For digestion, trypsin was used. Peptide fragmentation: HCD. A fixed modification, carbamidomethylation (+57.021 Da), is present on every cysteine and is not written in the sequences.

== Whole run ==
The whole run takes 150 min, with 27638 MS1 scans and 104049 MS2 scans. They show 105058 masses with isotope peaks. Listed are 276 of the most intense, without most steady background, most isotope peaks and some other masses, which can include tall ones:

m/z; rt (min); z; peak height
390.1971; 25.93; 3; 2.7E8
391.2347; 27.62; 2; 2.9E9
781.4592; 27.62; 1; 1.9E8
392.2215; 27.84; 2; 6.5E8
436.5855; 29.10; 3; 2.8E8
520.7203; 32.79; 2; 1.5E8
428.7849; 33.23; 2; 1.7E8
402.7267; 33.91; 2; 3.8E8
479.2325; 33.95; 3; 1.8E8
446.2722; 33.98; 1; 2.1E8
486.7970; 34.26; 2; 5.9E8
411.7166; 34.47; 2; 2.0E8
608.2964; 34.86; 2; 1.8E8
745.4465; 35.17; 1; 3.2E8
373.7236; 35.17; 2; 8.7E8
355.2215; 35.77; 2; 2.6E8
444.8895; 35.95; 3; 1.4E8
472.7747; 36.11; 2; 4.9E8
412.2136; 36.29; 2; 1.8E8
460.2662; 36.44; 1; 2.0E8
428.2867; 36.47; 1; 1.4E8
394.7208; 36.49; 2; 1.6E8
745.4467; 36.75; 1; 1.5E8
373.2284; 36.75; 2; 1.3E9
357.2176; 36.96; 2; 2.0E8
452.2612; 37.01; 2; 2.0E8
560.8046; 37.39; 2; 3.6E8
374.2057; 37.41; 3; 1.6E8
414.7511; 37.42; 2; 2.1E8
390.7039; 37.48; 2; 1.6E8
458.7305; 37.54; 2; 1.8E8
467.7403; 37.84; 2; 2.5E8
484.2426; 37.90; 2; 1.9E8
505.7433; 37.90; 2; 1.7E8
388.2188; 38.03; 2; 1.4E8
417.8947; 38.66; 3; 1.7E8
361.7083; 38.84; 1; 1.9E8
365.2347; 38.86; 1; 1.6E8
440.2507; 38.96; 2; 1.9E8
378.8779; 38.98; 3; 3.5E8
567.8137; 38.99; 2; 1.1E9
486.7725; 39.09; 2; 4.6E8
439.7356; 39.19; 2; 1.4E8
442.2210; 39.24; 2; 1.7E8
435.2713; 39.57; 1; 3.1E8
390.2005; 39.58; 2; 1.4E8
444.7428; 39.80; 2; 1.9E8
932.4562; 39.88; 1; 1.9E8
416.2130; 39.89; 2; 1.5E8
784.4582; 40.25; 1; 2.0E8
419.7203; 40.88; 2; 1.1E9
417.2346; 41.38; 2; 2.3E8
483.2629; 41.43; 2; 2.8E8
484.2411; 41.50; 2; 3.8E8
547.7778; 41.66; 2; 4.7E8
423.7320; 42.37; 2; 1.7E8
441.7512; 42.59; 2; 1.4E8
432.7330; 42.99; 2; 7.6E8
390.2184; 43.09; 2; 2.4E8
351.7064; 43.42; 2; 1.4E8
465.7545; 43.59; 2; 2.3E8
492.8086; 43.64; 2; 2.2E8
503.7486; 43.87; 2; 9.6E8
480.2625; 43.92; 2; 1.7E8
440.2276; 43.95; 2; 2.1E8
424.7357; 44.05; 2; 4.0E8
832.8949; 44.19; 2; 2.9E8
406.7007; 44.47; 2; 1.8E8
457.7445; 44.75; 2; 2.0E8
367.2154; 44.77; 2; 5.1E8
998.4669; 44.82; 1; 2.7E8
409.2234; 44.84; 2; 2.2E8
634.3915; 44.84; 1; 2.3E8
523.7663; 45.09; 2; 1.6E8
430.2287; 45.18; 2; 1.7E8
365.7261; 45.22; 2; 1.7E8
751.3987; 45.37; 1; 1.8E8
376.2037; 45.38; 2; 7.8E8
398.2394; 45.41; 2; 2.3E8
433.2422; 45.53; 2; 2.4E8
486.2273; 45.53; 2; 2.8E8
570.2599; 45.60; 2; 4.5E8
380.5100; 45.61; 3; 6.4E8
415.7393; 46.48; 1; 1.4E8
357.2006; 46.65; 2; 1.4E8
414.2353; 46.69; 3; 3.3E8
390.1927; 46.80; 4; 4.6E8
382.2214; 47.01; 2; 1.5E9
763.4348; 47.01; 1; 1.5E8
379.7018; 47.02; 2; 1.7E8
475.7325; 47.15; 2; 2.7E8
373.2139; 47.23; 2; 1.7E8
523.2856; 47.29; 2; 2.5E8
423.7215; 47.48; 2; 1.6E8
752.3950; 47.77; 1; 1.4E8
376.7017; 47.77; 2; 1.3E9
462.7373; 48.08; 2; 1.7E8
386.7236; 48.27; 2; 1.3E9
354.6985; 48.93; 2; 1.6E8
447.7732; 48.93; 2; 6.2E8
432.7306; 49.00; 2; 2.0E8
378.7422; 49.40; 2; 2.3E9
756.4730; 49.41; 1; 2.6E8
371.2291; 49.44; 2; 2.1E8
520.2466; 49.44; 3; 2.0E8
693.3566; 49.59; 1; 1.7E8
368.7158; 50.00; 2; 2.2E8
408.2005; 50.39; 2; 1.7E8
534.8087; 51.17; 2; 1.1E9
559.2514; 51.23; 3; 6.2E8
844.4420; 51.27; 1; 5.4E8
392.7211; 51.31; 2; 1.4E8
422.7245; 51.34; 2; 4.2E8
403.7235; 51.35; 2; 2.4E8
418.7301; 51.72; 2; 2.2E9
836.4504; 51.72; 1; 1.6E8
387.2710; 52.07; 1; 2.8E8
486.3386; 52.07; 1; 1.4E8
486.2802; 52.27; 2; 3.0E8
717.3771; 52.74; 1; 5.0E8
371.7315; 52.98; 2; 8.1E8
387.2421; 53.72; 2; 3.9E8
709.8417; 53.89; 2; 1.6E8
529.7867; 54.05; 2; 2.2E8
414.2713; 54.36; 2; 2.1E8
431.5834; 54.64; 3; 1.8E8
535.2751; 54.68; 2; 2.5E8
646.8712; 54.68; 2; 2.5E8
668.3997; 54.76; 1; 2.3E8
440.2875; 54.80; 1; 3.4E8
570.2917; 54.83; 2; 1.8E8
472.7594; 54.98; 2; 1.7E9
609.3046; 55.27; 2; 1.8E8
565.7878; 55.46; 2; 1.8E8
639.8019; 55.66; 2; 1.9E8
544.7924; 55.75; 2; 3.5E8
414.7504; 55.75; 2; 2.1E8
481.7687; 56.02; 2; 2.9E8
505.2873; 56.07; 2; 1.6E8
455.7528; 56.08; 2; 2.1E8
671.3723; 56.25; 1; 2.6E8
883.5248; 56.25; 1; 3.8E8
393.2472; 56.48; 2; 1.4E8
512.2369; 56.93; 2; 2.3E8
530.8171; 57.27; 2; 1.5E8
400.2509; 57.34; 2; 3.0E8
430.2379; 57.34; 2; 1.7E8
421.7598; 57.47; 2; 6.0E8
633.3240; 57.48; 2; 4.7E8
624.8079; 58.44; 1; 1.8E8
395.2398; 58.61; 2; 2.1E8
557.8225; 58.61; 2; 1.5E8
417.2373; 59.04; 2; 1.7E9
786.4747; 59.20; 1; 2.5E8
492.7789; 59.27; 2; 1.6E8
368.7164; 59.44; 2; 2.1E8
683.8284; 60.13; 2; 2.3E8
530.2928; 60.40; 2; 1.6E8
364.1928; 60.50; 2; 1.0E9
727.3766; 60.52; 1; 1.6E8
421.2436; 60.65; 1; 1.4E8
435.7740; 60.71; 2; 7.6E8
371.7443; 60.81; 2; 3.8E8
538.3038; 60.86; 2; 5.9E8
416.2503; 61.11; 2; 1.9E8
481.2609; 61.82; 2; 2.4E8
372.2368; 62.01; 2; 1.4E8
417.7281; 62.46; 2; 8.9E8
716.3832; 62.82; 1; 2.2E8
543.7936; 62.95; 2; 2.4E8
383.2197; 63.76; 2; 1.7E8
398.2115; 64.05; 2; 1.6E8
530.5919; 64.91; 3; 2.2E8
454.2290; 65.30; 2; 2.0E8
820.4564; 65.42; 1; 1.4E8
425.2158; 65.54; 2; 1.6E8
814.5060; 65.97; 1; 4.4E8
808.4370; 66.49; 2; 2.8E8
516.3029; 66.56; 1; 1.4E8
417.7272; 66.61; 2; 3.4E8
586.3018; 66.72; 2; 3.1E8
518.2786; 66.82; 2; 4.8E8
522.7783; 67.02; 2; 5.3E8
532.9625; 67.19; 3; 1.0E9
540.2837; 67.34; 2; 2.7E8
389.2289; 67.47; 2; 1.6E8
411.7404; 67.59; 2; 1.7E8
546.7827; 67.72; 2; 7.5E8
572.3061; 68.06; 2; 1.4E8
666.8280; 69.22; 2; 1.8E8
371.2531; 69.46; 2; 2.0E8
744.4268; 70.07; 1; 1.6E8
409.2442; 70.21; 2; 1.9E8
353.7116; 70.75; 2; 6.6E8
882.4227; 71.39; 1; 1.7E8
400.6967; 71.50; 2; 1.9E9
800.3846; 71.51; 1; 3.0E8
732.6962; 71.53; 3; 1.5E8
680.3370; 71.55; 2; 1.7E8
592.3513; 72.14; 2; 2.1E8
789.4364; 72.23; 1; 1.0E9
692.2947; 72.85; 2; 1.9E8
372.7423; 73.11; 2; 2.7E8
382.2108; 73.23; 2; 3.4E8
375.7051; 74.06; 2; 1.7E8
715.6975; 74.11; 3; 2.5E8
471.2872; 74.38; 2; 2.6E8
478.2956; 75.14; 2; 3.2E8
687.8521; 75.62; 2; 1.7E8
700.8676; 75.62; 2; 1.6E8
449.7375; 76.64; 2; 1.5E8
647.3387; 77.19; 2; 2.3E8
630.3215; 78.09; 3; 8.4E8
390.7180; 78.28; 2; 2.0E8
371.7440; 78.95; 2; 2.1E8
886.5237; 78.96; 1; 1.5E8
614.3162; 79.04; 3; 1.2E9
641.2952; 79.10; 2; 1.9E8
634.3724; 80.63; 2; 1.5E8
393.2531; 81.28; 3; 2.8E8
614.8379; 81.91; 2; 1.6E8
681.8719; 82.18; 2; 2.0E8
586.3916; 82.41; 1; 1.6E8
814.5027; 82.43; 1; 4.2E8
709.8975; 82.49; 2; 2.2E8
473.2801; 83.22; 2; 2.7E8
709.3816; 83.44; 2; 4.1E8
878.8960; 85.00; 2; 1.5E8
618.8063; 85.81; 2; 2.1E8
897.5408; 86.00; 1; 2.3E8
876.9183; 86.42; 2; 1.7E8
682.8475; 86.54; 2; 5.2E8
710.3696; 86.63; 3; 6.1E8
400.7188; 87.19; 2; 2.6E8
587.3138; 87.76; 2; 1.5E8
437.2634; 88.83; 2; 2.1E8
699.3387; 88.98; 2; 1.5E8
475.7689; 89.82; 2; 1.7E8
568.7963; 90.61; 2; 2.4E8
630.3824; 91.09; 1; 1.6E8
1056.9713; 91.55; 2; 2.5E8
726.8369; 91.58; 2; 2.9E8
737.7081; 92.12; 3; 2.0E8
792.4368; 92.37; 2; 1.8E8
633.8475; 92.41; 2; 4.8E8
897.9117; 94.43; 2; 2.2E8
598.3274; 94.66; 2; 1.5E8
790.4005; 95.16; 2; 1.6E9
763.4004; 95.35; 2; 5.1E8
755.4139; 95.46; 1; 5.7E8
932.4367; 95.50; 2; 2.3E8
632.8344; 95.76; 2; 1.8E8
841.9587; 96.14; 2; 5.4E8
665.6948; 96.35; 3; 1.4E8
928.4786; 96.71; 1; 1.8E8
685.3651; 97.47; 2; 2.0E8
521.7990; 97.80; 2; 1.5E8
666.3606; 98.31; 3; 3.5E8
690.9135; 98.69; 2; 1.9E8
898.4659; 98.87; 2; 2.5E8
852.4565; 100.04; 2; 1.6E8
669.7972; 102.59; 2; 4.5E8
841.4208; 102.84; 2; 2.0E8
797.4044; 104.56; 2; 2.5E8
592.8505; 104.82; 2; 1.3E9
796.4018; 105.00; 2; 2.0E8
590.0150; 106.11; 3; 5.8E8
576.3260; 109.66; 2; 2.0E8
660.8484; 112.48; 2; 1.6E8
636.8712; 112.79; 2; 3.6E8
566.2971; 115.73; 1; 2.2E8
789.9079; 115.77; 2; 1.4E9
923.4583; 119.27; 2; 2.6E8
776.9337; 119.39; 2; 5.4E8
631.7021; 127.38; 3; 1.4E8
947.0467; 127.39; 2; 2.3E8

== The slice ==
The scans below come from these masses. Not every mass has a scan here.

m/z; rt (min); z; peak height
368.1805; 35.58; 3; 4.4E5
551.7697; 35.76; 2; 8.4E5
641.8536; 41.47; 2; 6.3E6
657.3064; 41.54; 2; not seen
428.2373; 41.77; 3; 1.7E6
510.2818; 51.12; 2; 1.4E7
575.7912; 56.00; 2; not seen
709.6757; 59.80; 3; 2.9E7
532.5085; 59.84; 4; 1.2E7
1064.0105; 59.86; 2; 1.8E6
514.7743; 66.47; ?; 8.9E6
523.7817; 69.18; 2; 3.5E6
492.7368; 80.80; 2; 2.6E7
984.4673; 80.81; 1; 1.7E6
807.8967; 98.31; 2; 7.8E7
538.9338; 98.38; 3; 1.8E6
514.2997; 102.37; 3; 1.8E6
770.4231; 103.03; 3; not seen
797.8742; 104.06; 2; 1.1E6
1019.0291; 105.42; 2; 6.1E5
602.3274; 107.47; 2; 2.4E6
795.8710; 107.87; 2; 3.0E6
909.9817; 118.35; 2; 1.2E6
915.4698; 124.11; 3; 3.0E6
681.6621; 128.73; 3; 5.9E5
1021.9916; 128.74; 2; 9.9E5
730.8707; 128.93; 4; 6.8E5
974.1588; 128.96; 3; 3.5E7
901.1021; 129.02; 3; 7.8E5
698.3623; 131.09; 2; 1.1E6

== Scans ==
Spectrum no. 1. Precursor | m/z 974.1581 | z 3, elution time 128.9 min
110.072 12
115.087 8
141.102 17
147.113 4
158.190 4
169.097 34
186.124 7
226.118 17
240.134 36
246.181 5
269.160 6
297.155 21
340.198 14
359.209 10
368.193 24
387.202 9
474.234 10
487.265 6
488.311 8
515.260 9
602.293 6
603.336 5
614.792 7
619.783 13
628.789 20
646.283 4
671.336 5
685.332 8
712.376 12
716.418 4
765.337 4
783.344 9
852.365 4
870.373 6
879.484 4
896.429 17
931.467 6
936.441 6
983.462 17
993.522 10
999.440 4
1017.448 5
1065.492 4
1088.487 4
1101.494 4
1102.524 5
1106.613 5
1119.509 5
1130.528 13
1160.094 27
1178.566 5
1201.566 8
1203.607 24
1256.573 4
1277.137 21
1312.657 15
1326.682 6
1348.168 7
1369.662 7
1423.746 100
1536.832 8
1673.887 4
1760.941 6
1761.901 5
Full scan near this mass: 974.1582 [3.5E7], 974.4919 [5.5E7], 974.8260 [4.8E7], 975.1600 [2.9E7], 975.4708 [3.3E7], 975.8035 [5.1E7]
Fragment assignments: 147.11 y1 +K; 246.18 y2 +V; 488.31 y4 +EL; 603.34 y5 +D; 716.42 y6 +L; 879.48 y7 +Y; 993.52 y8 +N; 1106.61 y9 +I; 1326.68 y11 +GY; 1423.75 y12 +P; 712.38 y12++; 1536.83 y13 +I; 1673.89 y14 +H; 1160.09 y20++; 1203.61 y21++ +S; 1277.14 y22++ +F; 1312.66 y23++ +A; 1348.17 y24++ +A; 931.47 y25+++ +P; 226.12 b3 +GAP; 297.16 b4 +A; 368.19 b5 +A; 515.26 b6 +F; 602.29 b7 +S; 269.16 a4; 340.20 a5; 487.27 a6; 141.10 internal AP-CO; 169.10 internal AP; 240.13 internal APA; 387.20 internal PAAF; 474.23 internal PAAFS; 646.28 internal PTCTVS; 110.07 immonium H
Sequence: GAPAAFSPTCTVSHIPGYINYLDELVK
Confidence: confident, 99%

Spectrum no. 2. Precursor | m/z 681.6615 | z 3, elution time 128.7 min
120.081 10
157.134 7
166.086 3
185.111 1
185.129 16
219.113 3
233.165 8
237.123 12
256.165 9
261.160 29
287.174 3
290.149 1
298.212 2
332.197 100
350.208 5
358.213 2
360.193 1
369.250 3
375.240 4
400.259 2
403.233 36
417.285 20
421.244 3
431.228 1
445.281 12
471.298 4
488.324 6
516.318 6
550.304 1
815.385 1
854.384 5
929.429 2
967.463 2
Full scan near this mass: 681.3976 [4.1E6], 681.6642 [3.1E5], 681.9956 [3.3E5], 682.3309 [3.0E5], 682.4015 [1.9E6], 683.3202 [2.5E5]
Fragment assignments: 854.38 y7; 967.46 y8 +L; 815.39 b7; 929.43 b8 +N; 120.08 immonium F
Sequence: APEQFIENFLTNDTFEK
Confidence: fairly confident, 90%

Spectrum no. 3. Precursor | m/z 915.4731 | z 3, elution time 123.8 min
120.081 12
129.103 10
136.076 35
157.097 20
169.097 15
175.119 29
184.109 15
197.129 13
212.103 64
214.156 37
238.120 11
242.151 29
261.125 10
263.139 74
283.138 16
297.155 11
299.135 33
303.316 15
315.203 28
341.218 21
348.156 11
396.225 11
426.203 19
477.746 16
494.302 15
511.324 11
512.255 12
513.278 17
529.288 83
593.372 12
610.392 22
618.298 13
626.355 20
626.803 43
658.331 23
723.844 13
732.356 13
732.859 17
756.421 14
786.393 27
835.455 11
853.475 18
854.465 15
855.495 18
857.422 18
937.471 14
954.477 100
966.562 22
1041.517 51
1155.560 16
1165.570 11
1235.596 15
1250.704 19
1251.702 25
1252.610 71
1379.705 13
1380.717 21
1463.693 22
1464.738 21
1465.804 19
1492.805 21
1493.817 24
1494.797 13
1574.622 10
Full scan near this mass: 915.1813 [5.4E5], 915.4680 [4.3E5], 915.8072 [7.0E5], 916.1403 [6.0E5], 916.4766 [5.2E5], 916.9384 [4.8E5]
Fragment assignments: 175.12 y1 +R; 529.29 y4 +PAW; 658.33 y5 +E; 786.39 y6 +Q; 857.42 y7 +A; 954.48 y8 +P; 477.75 y8++; 1041.52 y9 +S; 1155.56 y10 +N; 1252.61 y11 +P; 626.80 y11++; 1463.69 y13 +PN; 732.36 y13++; 242.15 b2 +QI; 341.22 b3 +V; 511.32 b5 +LG; 610.39 b6 +V; 853.48 b8 +QD; 966.56 b9 +L; 1492.81 b14; 512.26 y4-NH3; 1235.60 y11-NH3; 618.30 y11-NH3++; 723.84 y13-NH3++; 494.30 b5-NH3; 593.37 b6-NH3; 835.46 b8-H2O; 214.16 a2; 129.10 internal GV-CO; 157.10 internal GV; 169.10 internal PA; 184.11 internal PN-CO; 212.10 internal PN; 297.16 internal PAQ; 299.14 internal SPN; 732.86 y13++ isotope; 1493.82 b14 isotope
Sequence: QIVLGVQDLLDSPNPNSPAQEPAWR
Confidence: confident, 99%

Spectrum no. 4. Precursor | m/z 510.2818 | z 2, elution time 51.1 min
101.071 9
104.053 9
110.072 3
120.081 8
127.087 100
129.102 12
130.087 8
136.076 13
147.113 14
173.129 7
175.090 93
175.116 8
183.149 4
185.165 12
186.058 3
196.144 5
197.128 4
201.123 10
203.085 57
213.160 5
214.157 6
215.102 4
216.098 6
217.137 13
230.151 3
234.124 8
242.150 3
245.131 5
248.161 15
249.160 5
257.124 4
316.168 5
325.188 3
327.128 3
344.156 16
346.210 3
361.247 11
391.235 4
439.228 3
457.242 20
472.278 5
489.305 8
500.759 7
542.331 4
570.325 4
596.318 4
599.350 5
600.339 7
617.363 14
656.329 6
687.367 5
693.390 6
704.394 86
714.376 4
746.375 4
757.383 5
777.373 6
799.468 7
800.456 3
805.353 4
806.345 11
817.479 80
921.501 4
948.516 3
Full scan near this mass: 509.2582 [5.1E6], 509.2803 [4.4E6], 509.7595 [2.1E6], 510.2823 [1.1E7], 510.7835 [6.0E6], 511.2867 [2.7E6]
Fragment assignments: 147.11 y1 +K; 248.16 y2 +T; 361.25 y3 +I; 489.31 y4 +Q; 617.36 y5 +Q; 704.39 y6 +S; 817.48 y7 +L; 948.52 y8 +M; 203.09 b2 +AM; 316.17 b3 +L; 129.10 y1-H2O; 130.09 y1-NH3; 230.15 y2-H2O; 472.28 y4-NH3; 599.35 y5-H2O; 600.34 y5-NH3; 687.37 y6-NH3; 799.47 y7-H2O; 800.46 y7-NH3; 175.09 a2; 173.13 internal LS-CO; 201.12 internal LS; 214.16 internal QI-CO; 216.10 internal SQ; 217.14 internal ML-CO; 242.15 internal QI; 245.13 internal ML; 257.12 internal QQ; 344.16 internal SQQ; 457.24 internal LSQQ; 101.07 immonium Q; 104.05 immonium M
Sequence: AMLSQQITK
Confidence: confident, 99%

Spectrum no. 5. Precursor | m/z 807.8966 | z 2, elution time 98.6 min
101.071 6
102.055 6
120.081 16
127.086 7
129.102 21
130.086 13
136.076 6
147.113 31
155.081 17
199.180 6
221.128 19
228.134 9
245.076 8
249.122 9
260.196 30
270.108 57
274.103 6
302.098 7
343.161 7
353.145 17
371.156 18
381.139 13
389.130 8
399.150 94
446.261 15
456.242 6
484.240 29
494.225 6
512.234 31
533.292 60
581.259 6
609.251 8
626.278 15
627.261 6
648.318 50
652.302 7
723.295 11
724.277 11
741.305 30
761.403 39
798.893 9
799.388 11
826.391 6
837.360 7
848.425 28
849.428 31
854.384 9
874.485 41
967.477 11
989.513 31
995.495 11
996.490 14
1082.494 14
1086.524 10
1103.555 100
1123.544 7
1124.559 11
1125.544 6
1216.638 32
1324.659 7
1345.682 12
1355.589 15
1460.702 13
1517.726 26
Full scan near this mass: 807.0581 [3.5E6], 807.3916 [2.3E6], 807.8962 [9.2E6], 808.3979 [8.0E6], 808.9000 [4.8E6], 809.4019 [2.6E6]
Fragment assignments: 147.11 y1 +K; 260.20 y2 +I; 446.26 y4 +GE; 533.29 y5 +S; 648.32 y6 +D; 761.40 y7 +I; 874.49 y8 +L; 989.51 y9 +D; 1103.56 y10 +N; 1216.64 y11 +I; 1345.68 y12 +E; 1460.70 y13 +D; 1517.73 y14 +G; 155.08 b2 +PG; 270.11 b3 +D; 399.15 b4 +E; 512.23 b5 +I; 626.28 b6 +N; 741.31 b7 +D; 854.38 b8 +L; 967.48 b9 +I; 1082.49 b10 +D; 1355.59 b13 +SGE; 129.10 y1-H2O; 130.09 y1-NH3; 1086.52 y10-NH3; 381.14 b4-H2O; 494.23 b5-H2O; 609.25 b6-NH3; 723.30 b7-H2O; 724.28 b7-NH3; 837.36 b8-NH3; 127.09 a2; 371.16 a4; 484.24 a5; 826.39 a8; 798.89 parent-H2O++; 799.39 parent-NH3++; 228.13 internal IN; 245.08 internal DE; 274.10 internal SGE; 302.10 internal GDE; 343.16 internal IND; 389.13 internal DSGE; 456.24 internal INDL; 102.06 immonium E
Sequence: PGDEINDLIDSGEIK
Confidence: confident, 99%

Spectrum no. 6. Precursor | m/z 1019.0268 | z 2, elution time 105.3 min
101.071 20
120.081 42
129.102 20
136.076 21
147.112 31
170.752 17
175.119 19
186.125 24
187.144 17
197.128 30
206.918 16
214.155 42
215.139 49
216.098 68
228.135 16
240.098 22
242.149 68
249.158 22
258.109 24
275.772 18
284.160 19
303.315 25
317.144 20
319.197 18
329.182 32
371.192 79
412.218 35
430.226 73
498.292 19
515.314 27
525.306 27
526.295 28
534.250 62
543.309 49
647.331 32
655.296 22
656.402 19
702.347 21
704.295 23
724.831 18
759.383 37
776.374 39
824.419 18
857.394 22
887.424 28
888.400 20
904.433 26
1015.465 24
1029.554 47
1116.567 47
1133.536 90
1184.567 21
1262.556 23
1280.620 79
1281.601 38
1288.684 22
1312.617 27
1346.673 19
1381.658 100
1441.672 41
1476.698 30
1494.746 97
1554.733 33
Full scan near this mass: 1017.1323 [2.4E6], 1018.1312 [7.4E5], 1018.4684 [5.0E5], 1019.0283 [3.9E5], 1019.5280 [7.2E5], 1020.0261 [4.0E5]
Fragment assignments: 147.11 y1 +K; 534.25 y5; 647.33 y6 +L; 776.37 y7 +E; 904.43 y8 +Q; 1133.54 y10 +TQ; 1280.62 y11 +F; 1381.66 y12 +T; 1494.75 y13 +L; 215.14 b2 +LT; 430.23 b4 +SQ; 543.31 b5 +I; 656.40 b6 +L; 129.10 y1-H2O; 1015.47 y9-NH3; 197.13 b2-H2O; 284.16 b3-H2O; 412.22 b4-H2O; 525.31 b5-H2O; 187.14 a2; 515.31 a5; 214.16 internal QI-CO; 216.10 internal SQ; 240.10 internal QE-H2O; 242.15 internal QI; 258.11 internal QE; 317.14 internal TSQ; 329.18 internal SQI; 371.19 internal QEL; 101.07 immonium Q; 120.08 immonium F
Sequence: LTSQILTFTQQELGTNDK
Confidence: confident, 99%

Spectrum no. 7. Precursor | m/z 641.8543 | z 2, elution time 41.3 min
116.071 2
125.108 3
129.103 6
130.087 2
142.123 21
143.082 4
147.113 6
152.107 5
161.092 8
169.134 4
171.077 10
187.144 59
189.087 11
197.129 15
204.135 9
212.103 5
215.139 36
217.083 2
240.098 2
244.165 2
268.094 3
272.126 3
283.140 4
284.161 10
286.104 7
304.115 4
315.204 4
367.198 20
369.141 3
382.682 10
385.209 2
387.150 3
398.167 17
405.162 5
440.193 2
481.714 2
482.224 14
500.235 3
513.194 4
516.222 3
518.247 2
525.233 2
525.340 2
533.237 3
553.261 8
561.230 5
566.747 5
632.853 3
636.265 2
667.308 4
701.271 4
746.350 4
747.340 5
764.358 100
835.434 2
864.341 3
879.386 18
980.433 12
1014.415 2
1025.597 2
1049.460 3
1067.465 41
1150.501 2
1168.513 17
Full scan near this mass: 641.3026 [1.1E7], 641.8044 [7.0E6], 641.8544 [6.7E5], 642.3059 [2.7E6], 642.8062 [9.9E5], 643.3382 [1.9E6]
Fragment assignments: 147.11 y1 +K; 315.20 y3 +PA; 525.34 y5 +PL; 1025.60 y10; 129.10 y1-H2O; 130.09 y1-NH3; 240.10 b2-H2O; 632.85 parent-H2O++
Sequence: EQDGSLKPLPAK
Confidence: fairly confident, 90%
Another precursor seems to contribute: ITSTDPNADYGK [z=2] - 204.14 y2; 215.14 b2; 367.20 y3; 482.22 y4; 518.25 b5; 553.26 y5; 667.31 y6; 764.36 y7; 879.39 y8; 980.43 y9; 1067.47 y10; 1168.51 y11

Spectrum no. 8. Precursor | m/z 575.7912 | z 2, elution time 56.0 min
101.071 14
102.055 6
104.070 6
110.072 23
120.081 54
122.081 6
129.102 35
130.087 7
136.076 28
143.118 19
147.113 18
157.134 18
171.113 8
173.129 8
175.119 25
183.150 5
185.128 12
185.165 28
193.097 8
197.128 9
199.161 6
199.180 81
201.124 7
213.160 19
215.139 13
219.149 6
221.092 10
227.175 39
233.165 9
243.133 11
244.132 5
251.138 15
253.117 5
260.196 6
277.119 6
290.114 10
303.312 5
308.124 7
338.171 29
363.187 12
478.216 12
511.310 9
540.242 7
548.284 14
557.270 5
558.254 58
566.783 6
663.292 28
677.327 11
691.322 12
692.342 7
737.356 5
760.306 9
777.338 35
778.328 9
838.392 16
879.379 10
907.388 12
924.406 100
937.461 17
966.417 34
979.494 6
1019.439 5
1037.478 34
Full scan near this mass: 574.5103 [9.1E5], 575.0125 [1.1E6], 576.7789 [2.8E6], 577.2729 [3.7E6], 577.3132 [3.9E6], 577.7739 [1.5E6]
Fragment assignments: 147.11 y1 +K; 363.19 y3 +SE; 478.22 y4 +D; 663.29 y6 +GQ; 777.34 y7 +N; 924.41 y8 +F; 1037.48 y9 +L; 227.18 b2 +IL; 129.10 y1-H2O; 130.09 y1-NH3; 760.31 y7-NH3; 907.39 y8-NH3; 199.18 a2; 566.78 parent-H2O++; 101.07 immonium Q; 102.06 immonium E; 120.08 immonium F
Sequence: ILFNGQDSEK
Confidence: confident, 99%

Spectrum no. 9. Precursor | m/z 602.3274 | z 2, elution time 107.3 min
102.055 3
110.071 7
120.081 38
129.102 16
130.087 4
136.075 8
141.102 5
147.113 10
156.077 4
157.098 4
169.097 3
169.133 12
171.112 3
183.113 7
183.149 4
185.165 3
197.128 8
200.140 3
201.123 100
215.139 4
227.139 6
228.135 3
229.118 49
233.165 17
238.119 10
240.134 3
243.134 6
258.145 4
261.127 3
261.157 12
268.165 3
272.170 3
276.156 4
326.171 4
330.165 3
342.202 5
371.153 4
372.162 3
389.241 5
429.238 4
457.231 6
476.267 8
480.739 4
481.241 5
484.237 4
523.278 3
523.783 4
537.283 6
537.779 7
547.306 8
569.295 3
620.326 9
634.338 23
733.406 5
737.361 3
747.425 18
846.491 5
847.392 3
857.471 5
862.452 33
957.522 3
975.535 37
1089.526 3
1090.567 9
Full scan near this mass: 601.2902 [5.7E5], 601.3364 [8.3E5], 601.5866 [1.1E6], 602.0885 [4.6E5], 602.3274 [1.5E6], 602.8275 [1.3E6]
Fragment assignments: 147.11 y1 +K; 276.16 y2 +E; 389.24 y3 +L; 476.27 y4 +S; 547.31 y5 +A; 634.34 y6 +S; 747.43 y7 +I; 862.45 y8 +D; 975.54 y9 +L; 229.12 b2 +DI; 342.20 b3 +L; 457.23 b4 +D; 129.10 y1-H2O; 130.09 y1-NH3; 258.15 y2-H2O; 957.52 y9-H2O; 201.12 a2; 215.14 internal LE-CO; 243.13 internal LE; 330.17 internal SLE; 102.06 immonium E
Sequence: DILDISASLEK
Confidence: confident, 99%

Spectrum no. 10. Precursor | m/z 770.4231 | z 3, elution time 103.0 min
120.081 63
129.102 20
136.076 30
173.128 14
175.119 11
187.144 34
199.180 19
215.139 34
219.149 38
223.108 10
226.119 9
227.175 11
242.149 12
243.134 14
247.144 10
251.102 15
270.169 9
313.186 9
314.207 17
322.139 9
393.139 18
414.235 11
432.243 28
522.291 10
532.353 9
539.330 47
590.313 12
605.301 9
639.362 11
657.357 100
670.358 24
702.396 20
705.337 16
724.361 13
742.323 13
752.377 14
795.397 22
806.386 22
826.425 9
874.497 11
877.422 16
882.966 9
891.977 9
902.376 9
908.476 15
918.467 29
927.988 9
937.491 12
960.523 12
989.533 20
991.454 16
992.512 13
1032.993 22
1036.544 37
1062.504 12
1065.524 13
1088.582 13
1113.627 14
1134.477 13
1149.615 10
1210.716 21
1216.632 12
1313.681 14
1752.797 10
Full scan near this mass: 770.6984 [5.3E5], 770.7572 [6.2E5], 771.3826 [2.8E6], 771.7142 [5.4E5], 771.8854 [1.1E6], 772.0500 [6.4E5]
Fragment assignments: none
Sequence: not identified
Several fragments fit a peptide of similar m/z: DPMGNNITFSGLANATDSAPTSK [z=3] - 432.24 y4; 590.31 y6; 705.34 y7; 742.32 b7; 806.39 y8; 877.42 y9; 1062.50 y11

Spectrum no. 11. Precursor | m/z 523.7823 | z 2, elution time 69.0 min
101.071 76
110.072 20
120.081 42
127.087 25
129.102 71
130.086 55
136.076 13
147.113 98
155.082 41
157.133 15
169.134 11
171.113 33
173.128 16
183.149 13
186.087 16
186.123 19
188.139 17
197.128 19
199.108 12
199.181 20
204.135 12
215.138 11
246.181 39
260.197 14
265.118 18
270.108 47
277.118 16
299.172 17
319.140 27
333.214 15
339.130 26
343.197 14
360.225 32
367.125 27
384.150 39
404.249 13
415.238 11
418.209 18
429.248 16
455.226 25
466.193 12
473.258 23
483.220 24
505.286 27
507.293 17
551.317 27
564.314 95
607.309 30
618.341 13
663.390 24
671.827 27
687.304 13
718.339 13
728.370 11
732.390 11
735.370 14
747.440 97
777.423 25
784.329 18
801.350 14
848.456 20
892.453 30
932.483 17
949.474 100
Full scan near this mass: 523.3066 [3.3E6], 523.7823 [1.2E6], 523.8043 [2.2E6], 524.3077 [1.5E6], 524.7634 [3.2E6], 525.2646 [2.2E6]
Fragment assignments: 147.11 y1 +K; 607.31 y5; 735.37 y6 +Q; 848.46 y7 +L; 473.26 y8++ +P; 199.11 b2 +TP; 129.10 y1-H2O; 130.09 y1-NH3; 718.34 y6-NH3; 171.11 a2; 101.07 immonium Q
Sequence: TPLQLTMDK
Confidence: confident, 99%

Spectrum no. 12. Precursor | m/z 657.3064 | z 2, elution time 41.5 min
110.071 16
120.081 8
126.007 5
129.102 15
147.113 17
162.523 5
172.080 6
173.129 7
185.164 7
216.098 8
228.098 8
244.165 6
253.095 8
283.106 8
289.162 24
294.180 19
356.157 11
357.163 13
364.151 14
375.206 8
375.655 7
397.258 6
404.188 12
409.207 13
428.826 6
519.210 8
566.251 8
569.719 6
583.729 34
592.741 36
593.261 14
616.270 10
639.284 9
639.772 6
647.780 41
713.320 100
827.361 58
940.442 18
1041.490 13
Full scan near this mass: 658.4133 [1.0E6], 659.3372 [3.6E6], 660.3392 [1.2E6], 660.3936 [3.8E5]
Fragment assignments: 289.16 y2 +NR; 404.19 y3 +D; 519.21 y4 +D; 616.27 y5 +P; 713.32 y6 +P; 357.16 y6++; 827.36 y7 +N; 940.44 y8 +I; 1041.49 y9 +T; 356.16 b5-H2O; 216.10 internal AGS
Sequence: GAGSTINPPDDNR
Confidence: confident, 99%

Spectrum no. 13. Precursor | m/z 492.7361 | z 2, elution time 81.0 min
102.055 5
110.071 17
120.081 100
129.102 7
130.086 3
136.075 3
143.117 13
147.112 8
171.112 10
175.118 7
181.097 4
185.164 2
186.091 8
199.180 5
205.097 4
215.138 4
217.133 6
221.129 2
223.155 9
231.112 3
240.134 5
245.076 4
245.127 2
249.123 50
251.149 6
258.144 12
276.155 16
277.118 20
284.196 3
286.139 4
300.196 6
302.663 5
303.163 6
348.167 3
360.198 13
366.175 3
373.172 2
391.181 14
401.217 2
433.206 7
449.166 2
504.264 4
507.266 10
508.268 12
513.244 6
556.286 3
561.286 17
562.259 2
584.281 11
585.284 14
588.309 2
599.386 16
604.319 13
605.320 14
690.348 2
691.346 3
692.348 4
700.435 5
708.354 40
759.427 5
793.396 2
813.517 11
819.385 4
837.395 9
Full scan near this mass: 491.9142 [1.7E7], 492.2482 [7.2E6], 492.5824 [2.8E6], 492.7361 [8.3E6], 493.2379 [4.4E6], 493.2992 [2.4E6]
Fragment assignments: 147.11 y1 +K; 276.16 y2 +E; 391.18 y3 +D; 504.26 y4 +I; 561.29 y5 +G; 708.35 y6 +F; 837.40 y7 +E; 277.12 b2 +FE; 129.10 y1-H2O; 130.09 y1-NH3; 258.14 y2-H2O; 373.17 y3-H2O; 690.35 y6-H2O; 819.39 y7-H2O; 249.12 a2; 143.12 internal GI-CO; 171.11 internal GI; 205.10 internal FG; 245.08 internal DE; 286.14 internal GID; 433.21 internal FGID; 102.06 immonium E; 120.08 immonium F
Sequence: FEFGIDEK
Confidence: confident, 98%

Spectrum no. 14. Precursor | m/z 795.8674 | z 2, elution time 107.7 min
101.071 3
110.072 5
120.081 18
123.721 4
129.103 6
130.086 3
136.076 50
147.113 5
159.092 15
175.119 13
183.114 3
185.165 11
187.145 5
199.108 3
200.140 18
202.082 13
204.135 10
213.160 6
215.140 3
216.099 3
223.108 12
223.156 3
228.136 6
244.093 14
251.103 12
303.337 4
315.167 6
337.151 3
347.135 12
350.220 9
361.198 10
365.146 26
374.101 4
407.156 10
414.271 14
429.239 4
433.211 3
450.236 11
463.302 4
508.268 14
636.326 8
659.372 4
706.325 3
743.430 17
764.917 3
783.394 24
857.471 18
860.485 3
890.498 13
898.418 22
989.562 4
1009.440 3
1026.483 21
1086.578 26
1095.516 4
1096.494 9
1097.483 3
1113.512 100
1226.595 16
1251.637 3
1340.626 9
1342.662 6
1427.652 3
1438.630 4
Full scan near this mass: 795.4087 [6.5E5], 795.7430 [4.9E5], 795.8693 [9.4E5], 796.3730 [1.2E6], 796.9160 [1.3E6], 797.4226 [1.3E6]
Fragment assignments: 175.12 y1 +R; 361.20 y2 +W; 508.27 y3 +F; 636.33 y4 +Q; 783.39 y5 +F; 898.42 y6 +D; 1026.48 y7 +Q; 1113.51 y8 +S; 1226.60 y9 +I; 1340.63 y10 +N; 251.10 b2 +YS; 365.15 b3 +N; 1096.49 y8-NH3; 347.14 b3-H2O; 223.11 a2; 337.15 a3; 200.14 internal NI-CO; 202.08 internal SN; 216.10 internal SQ; 228.14 internal NI; 244.09 internal QD; 315.17 internal SNI; 101.07 immonium Q; 120.08 immonium F; 136.08 immonium Y; 159.09 immonium W
Sequence: YSNISQDFQFWR
Confidence: confident, 99%

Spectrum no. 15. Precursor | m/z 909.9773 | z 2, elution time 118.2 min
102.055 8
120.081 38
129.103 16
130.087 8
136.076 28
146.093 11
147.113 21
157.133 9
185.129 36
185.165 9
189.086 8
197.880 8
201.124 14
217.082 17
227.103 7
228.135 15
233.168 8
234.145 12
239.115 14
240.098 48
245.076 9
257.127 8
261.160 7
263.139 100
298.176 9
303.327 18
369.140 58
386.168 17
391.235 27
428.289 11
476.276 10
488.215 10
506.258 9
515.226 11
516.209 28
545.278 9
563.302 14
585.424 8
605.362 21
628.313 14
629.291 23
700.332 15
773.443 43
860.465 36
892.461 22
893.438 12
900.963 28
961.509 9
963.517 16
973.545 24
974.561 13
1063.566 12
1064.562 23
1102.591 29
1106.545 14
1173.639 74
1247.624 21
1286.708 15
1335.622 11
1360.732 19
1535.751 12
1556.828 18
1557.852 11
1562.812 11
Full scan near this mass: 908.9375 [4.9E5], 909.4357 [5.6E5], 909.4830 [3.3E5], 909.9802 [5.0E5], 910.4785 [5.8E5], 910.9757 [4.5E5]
Fragment assignments: 147.11 y1 +K; 234.15 y2 +S; 476.28 y4 +LE; 563.30 y5 +S; 773.44 y7 +PL; 860.47 y8 +S; 973.55 y9 +L; 1102.59 y10 +E; 1173.64 y11 +A; 1286.71 y12 +L; 1562.81 y14 +EF; 257.13 b2 +QQ; 386.17 b3 +E; 129.10 y1-H2O; 130.09 y1-NH3; 239.12 b2-H2O; 240.10 b2-NH3; 369.14 b3-NH3; 515.23 b4-H2O; 516.21 b4-NH3; 628.31 b5-H2O; 629.29 b5-NH3; 700.33 b6-NH3; 900.96 parent-H2O++; 157.13 internal LA-CO; 185.13 internal LA; 189.09 internal ES-CO; 201.12 internal LS; 217.08 internal ES; 261.16 internal FL; 298.18 internal LSP; 102.06 immonium E; 120.08 immonium F
Sequence: QQEFLAELSPLSLESK
Confidence: confident, 99%

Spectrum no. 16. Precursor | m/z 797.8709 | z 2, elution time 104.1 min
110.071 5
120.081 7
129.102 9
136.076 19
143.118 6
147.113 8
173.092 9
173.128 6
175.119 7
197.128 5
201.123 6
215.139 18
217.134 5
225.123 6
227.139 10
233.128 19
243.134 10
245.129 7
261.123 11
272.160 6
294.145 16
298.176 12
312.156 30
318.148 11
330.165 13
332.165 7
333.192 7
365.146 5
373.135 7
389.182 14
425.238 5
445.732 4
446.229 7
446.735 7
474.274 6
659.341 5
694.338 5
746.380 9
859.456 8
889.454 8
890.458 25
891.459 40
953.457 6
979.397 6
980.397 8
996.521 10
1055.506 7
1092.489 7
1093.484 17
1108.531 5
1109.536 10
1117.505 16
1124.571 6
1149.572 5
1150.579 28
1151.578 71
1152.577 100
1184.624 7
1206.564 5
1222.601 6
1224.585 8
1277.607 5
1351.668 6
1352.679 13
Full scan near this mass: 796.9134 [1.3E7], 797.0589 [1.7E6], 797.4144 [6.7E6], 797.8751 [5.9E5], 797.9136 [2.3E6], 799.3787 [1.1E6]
Fragment assignments: none
Sequence: no peptide assigned

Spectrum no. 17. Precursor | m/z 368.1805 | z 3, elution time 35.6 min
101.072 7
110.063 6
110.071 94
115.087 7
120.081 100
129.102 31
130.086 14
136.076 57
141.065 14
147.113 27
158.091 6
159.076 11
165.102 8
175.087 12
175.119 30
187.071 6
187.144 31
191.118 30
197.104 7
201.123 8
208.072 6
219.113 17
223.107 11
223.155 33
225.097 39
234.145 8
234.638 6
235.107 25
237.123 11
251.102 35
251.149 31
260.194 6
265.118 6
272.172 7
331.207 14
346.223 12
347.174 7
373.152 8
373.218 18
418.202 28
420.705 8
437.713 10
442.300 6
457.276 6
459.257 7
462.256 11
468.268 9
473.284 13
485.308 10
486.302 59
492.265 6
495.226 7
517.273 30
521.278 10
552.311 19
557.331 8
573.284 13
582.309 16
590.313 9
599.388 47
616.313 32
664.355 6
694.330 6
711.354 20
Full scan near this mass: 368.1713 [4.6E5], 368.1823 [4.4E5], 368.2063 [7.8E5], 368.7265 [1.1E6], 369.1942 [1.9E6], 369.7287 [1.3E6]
Fragment assignments: 175.12 y1 +R; 331.21 y3 +GV; 468.27 y4 +H; 234.64 y4++; 582.31 y5 +N; 711.35 y6 +E; 437.71 y7++ +Y; 495.23 y8++ +D; 158.09 y1-NH3; 694.33 y6-NH3; 347.17 y6-H2O++; 201.12 a2; 110.07 immonium H; 136.08 immonium Y
Sequence: IDYENHGVR
Confidence: confident, 99%

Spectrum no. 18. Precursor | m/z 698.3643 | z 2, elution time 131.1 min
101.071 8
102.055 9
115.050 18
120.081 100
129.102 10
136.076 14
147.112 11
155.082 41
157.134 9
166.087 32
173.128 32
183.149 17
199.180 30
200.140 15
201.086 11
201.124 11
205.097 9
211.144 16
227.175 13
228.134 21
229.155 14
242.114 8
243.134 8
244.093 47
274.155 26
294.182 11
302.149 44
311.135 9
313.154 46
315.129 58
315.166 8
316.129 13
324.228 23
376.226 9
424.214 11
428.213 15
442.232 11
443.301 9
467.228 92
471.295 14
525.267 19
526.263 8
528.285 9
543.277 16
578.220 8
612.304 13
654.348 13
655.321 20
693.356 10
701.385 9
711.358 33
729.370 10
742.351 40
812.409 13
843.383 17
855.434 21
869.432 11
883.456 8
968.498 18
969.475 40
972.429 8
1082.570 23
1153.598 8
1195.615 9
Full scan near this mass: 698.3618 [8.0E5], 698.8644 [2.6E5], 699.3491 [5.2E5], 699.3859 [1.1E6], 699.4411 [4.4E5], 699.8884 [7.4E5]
Fragment assignments: 166.09 y1 +F; 313.15 y2 +F; 467.23 y4 +PG; 1195.62 y12; 201.12 b2 +TV; 442.23 b5 +PGS; 424.21 b5-H2O; 812.41 b9-H2O; 173.13 a2; 242.11 internal PGS; 302.15 internal PGF; 543.28 internal PGSSLT; 120.08 immonium F
Sequence: TVPGSSLTSVPGFF
Confidence: leaning, 70%

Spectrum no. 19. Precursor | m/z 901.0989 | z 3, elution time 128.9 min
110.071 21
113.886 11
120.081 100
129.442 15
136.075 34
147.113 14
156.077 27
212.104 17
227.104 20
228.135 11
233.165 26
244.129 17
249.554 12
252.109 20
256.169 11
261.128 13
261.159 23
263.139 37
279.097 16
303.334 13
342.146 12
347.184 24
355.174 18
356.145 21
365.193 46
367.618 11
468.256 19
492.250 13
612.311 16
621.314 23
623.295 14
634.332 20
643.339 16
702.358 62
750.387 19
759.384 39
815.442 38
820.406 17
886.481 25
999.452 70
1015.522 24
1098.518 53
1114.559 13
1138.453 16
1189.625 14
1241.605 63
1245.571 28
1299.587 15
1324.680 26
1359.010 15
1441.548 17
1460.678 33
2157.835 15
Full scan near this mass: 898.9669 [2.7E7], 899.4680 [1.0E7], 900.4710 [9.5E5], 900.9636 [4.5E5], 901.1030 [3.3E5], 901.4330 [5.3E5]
Fragment assignments: 156.08 y1 +H; 355.17 y3 +QA; 468.26 y4 +L; 702.36 y6 +SF; 815.44 y7 +I; 886.48 y8 +A; 1015.52 y9 +E; 1241.61 y11 +PE; 621.31 y11++; 252.11 b2 +HN; 365.19 b3 +I; 634.33 b6 +PTA; 999.45 b9 +SYD; 1098.52 b10 +V; 623.30 b11++ +F; 1460.68 b13 +TN; 612.31 y11-H2O++; 347.18 b3-H2O; 212.10 internal NP; 227.10 internal PE; 228.14 internal NI; 233.17 internal FL-CO; 261.16 internal FL; 279.10 internal YD; 356.15 internal PEE; 110.07 immonium H; 120.08 immonium F; 136.08 immonium Y
Sequence: HNIPTASYDVFTNPEEAISFLQAH
Confidence: confident, 99%

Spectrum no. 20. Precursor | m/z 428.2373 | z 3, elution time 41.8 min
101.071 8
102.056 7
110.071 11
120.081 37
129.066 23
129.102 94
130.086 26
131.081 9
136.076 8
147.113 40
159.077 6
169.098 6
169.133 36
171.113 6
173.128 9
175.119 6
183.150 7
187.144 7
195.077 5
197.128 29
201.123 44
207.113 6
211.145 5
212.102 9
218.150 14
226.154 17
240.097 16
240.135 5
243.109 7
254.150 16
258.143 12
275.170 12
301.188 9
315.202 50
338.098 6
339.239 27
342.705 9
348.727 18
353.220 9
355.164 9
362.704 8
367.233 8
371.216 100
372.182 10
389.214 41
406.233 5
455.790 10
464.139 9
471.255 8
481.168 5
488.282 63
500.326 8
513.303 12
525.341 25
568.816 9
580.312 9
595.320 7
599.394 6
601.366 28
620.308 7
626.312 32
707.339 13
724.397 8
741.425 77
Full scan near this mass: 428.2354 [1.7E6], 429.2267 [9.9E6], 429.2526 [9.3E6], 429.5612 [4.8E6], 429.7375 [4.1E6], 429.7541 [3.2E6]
Same neutral mass as scan 7, at another charge and at about the same time. The peaks in common include that scan's y1, y3 and y5.
Fragment assignments: 147.11 y1 +K; 218.15 y2 +A; 315.20 y3 +P; 525.34 y5 +PL; 455.79 y9++; 513.30 y10++ +D; 129.10 y1-H2O; 130.09 y1-NH3; 201.12 y2-NH3; 568.82 y11-NH3++; 240.10 b2-H2O; 102.06 a1; 240.14 internal GSL-H2O; 258.14 internal GSL; 339.24 internal LKP; 101.07 immonium Q
Sequence: EQDGSLKPLPAK
Confidence: confident, 99%

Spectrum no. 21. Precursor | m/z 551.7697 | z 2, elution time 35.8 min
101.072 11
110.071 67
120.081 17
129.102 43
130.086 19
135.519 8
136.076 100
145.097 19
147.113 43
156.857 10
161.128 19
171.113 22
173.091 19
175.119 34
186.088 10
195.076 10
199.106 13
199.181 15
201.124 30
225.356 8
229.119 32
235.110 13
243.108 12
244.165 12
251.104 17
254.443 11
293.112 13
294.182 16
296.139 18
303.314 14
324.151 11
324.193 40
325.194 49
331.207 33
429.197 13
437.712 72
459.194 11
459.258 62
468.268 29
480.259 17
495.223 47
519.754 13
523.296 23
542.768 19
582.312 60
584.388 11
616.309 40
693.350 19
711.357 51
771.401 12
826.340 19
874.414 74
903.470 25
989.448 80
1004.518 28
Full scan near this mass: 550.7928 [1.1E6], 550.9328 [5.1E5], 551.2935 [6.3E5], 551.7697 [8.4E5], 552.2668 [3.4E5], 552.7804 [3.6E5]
The same neutral mass as scan 17, at another charge and at about the same time. Recurring here: that scan's y1, y3, y4, y5, y6, y7++ and y8++.
Fragment assignments: 175.12 y1 +R; 331.21 y3 +GV; 468.27 y4 +H; 582.31 y5 +N; 711.36 y6 +E; 874.41 y7 +Y; 437.71 y7++; 989.45 y8 +D; 495.22 y8++; 229.12 b2 +ID; 693.35 y6-H2O; 429.20 y7-NH3++; 201.12 a2; 542.77 parent-H2O++; 293.11 internal YE; 110.07 immonium H; 136.08 immonium Y
Sequence: IDYENHGVR
Confidence: confident, 99%

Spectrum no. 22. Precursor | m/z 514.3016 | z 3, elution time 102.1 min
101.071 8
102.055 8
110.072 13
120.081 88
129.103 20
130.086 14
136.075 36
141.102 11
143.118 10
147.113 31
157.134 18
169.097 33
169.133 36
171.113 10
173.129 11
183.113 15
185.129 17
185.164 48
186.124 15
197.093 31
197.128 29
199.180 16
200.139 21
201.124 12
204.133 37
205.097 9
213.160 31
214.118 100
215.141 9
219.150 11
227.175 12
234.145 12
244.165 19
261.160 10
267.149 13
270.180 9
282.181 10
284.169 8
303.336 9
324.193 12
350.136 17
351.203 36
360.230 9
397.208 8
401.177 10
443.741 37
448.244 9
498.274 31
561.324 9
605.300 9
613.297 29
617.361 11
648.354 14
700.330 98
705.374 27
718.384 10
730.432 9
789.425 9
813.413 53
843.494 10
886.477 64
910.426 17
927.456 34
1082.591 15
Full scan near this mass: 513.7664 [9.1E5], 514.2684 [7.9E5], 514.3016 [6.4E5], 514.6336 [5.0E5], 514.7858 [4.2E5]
Fragment assignments: 147.11 y1 +K; 284.17 y2 +H; 605.30 y5 +SAY; 718.38 y6 +L; 789.43 y7 +A; 886.48 y8 +P; 443.74 y8++; 1082.59 y10 +PV; 213.16 b2 +VL; 360.23 b3 +F; 129.10 y1-H2O; 130.09 y1-NH3; 267.15 y2-NH3; 185.16 a2; 282.18 internal PAL; 110.07 immonium H; 120.08 immonium F; 136.08 immonium Y
Sequence: VLFVPVPALSAYHK
Confidence: confident, 99%

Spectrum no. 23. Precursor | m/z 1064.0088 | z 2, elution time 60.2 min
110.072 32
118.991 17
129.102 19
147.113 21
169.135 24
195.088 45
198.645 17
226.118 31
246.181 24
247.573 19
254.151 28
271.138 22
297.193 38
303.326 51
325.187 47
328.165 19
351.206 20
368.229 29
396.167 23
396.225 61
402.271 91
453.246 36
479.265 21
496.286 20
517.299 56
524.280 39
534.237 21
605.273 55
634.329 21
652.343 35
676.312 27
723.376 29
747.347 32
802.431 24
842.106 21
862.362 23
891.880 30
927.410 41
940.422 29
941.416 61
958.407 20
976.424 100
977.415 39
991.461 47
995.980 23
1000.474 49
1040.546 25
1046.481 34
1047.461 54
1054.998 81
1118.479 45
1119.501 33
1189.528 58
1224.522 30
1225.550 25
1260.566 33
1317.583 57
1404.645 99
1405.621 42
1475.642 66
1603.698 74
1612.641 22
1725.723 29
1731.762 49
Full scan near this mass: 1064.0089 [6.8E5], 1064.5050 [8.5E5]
Fragment assignments: 147.11 y1 +K; 534.24 y4 +EEE; 605.27 y5 +A; 676.31 y6 +A; 747.35 y7 +A; 862.36 y8 +D; 976.42 y10 +GG; 1047.46 y11 +A; 1118.48 y12 +A; 1189.53 y13 +A; 1260.57 y14 +A; 1317.58 y15 +G; 1404.65 y16 +S; 1475.64 y17 +A; 1603.70 y19 +GA; 1731.76 y21 +GA; 226.12 b3 +AGP; 325.19 b4 +V; 396.23 b5 +A; 453.25 b6 +G; 524.28 b7 +A; 652.34 b9 +GA; 723.38 b10 +A; 129.10 y1-H2O; 958.41 y10-H2O; 991.46 y24-NH3++; 634.33 b9-H2O; 297.19 a4; 368.23 a5; 496.29 a7; 1055.00 parent-H2O++; 254.15 internal GPV; 271.14 internal AGAA
Sequence: AGPVAGAGAASGAAAAGGDAAAEEEK
Confidence: fairly confident, 90%

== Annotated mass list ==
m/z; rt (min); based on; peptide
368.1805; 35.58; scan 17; IDYENHGVR
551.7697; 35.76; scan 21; IDYENHGVR
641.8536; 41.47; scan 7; EQDGSLKPLPAK
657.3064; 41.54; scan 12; GAGSTINPPDDNR
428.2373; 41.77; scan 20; EQDGSLKPLPAK
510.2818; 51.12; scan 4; AMLSQQITK
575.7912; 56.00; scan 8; ILFNGQDSEK
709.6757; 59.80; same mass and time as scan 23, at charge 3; AGPVAGAGAASGAAAAGGDAAAEEEK
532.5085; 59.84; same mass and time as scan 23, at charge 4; AGPVAGAGAASGAAAAGGDAAAEEEK
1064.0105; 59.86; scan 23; AGPVAGAGAASGAAAAGGDAAAEEEK
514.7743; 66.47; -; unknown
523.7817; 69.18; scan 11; TPLQLTMDK
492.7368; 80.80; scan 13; FEFGIDEK
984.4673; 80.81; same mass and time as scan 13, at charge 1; FEFGIDEK
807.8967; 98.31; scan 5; PGDEINDLIDSGEIK
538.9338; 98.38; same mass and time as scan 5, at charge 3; PGDEINDLIDSGEIK
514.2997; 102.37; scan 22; VLFVPVPALSAYHK
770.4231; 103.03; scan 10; unknown
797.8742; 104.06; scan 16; unknown
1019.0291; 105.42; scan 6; LTSQILTFTQQELGTNDK
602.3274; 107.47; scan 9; DILDISASLEK
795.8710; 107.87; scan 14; YSNISQDFQFWR
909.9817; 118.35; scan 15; QQEFLAELSPLSLESK
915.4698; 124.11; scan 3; QIVLGVQDLLDSPNPNSPAQEPAWR
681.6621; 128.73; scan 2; APEQFIENFLTNDTFEK
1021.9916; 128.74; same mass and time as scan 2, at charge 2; APEQFIENFLTNDTFEK
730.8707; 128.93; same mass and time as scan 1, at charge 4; GAPAAFSPTCTVSHIPGYINYLDELVK
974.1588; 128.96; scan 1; GAPAAFSPTCTVSHIPGYINYLDELVK
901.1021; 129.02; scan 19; HNIPTASYDVFTNPEEAISFLQAH
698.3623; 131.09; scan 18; TVPGSSLTSVPGFF (uncertain)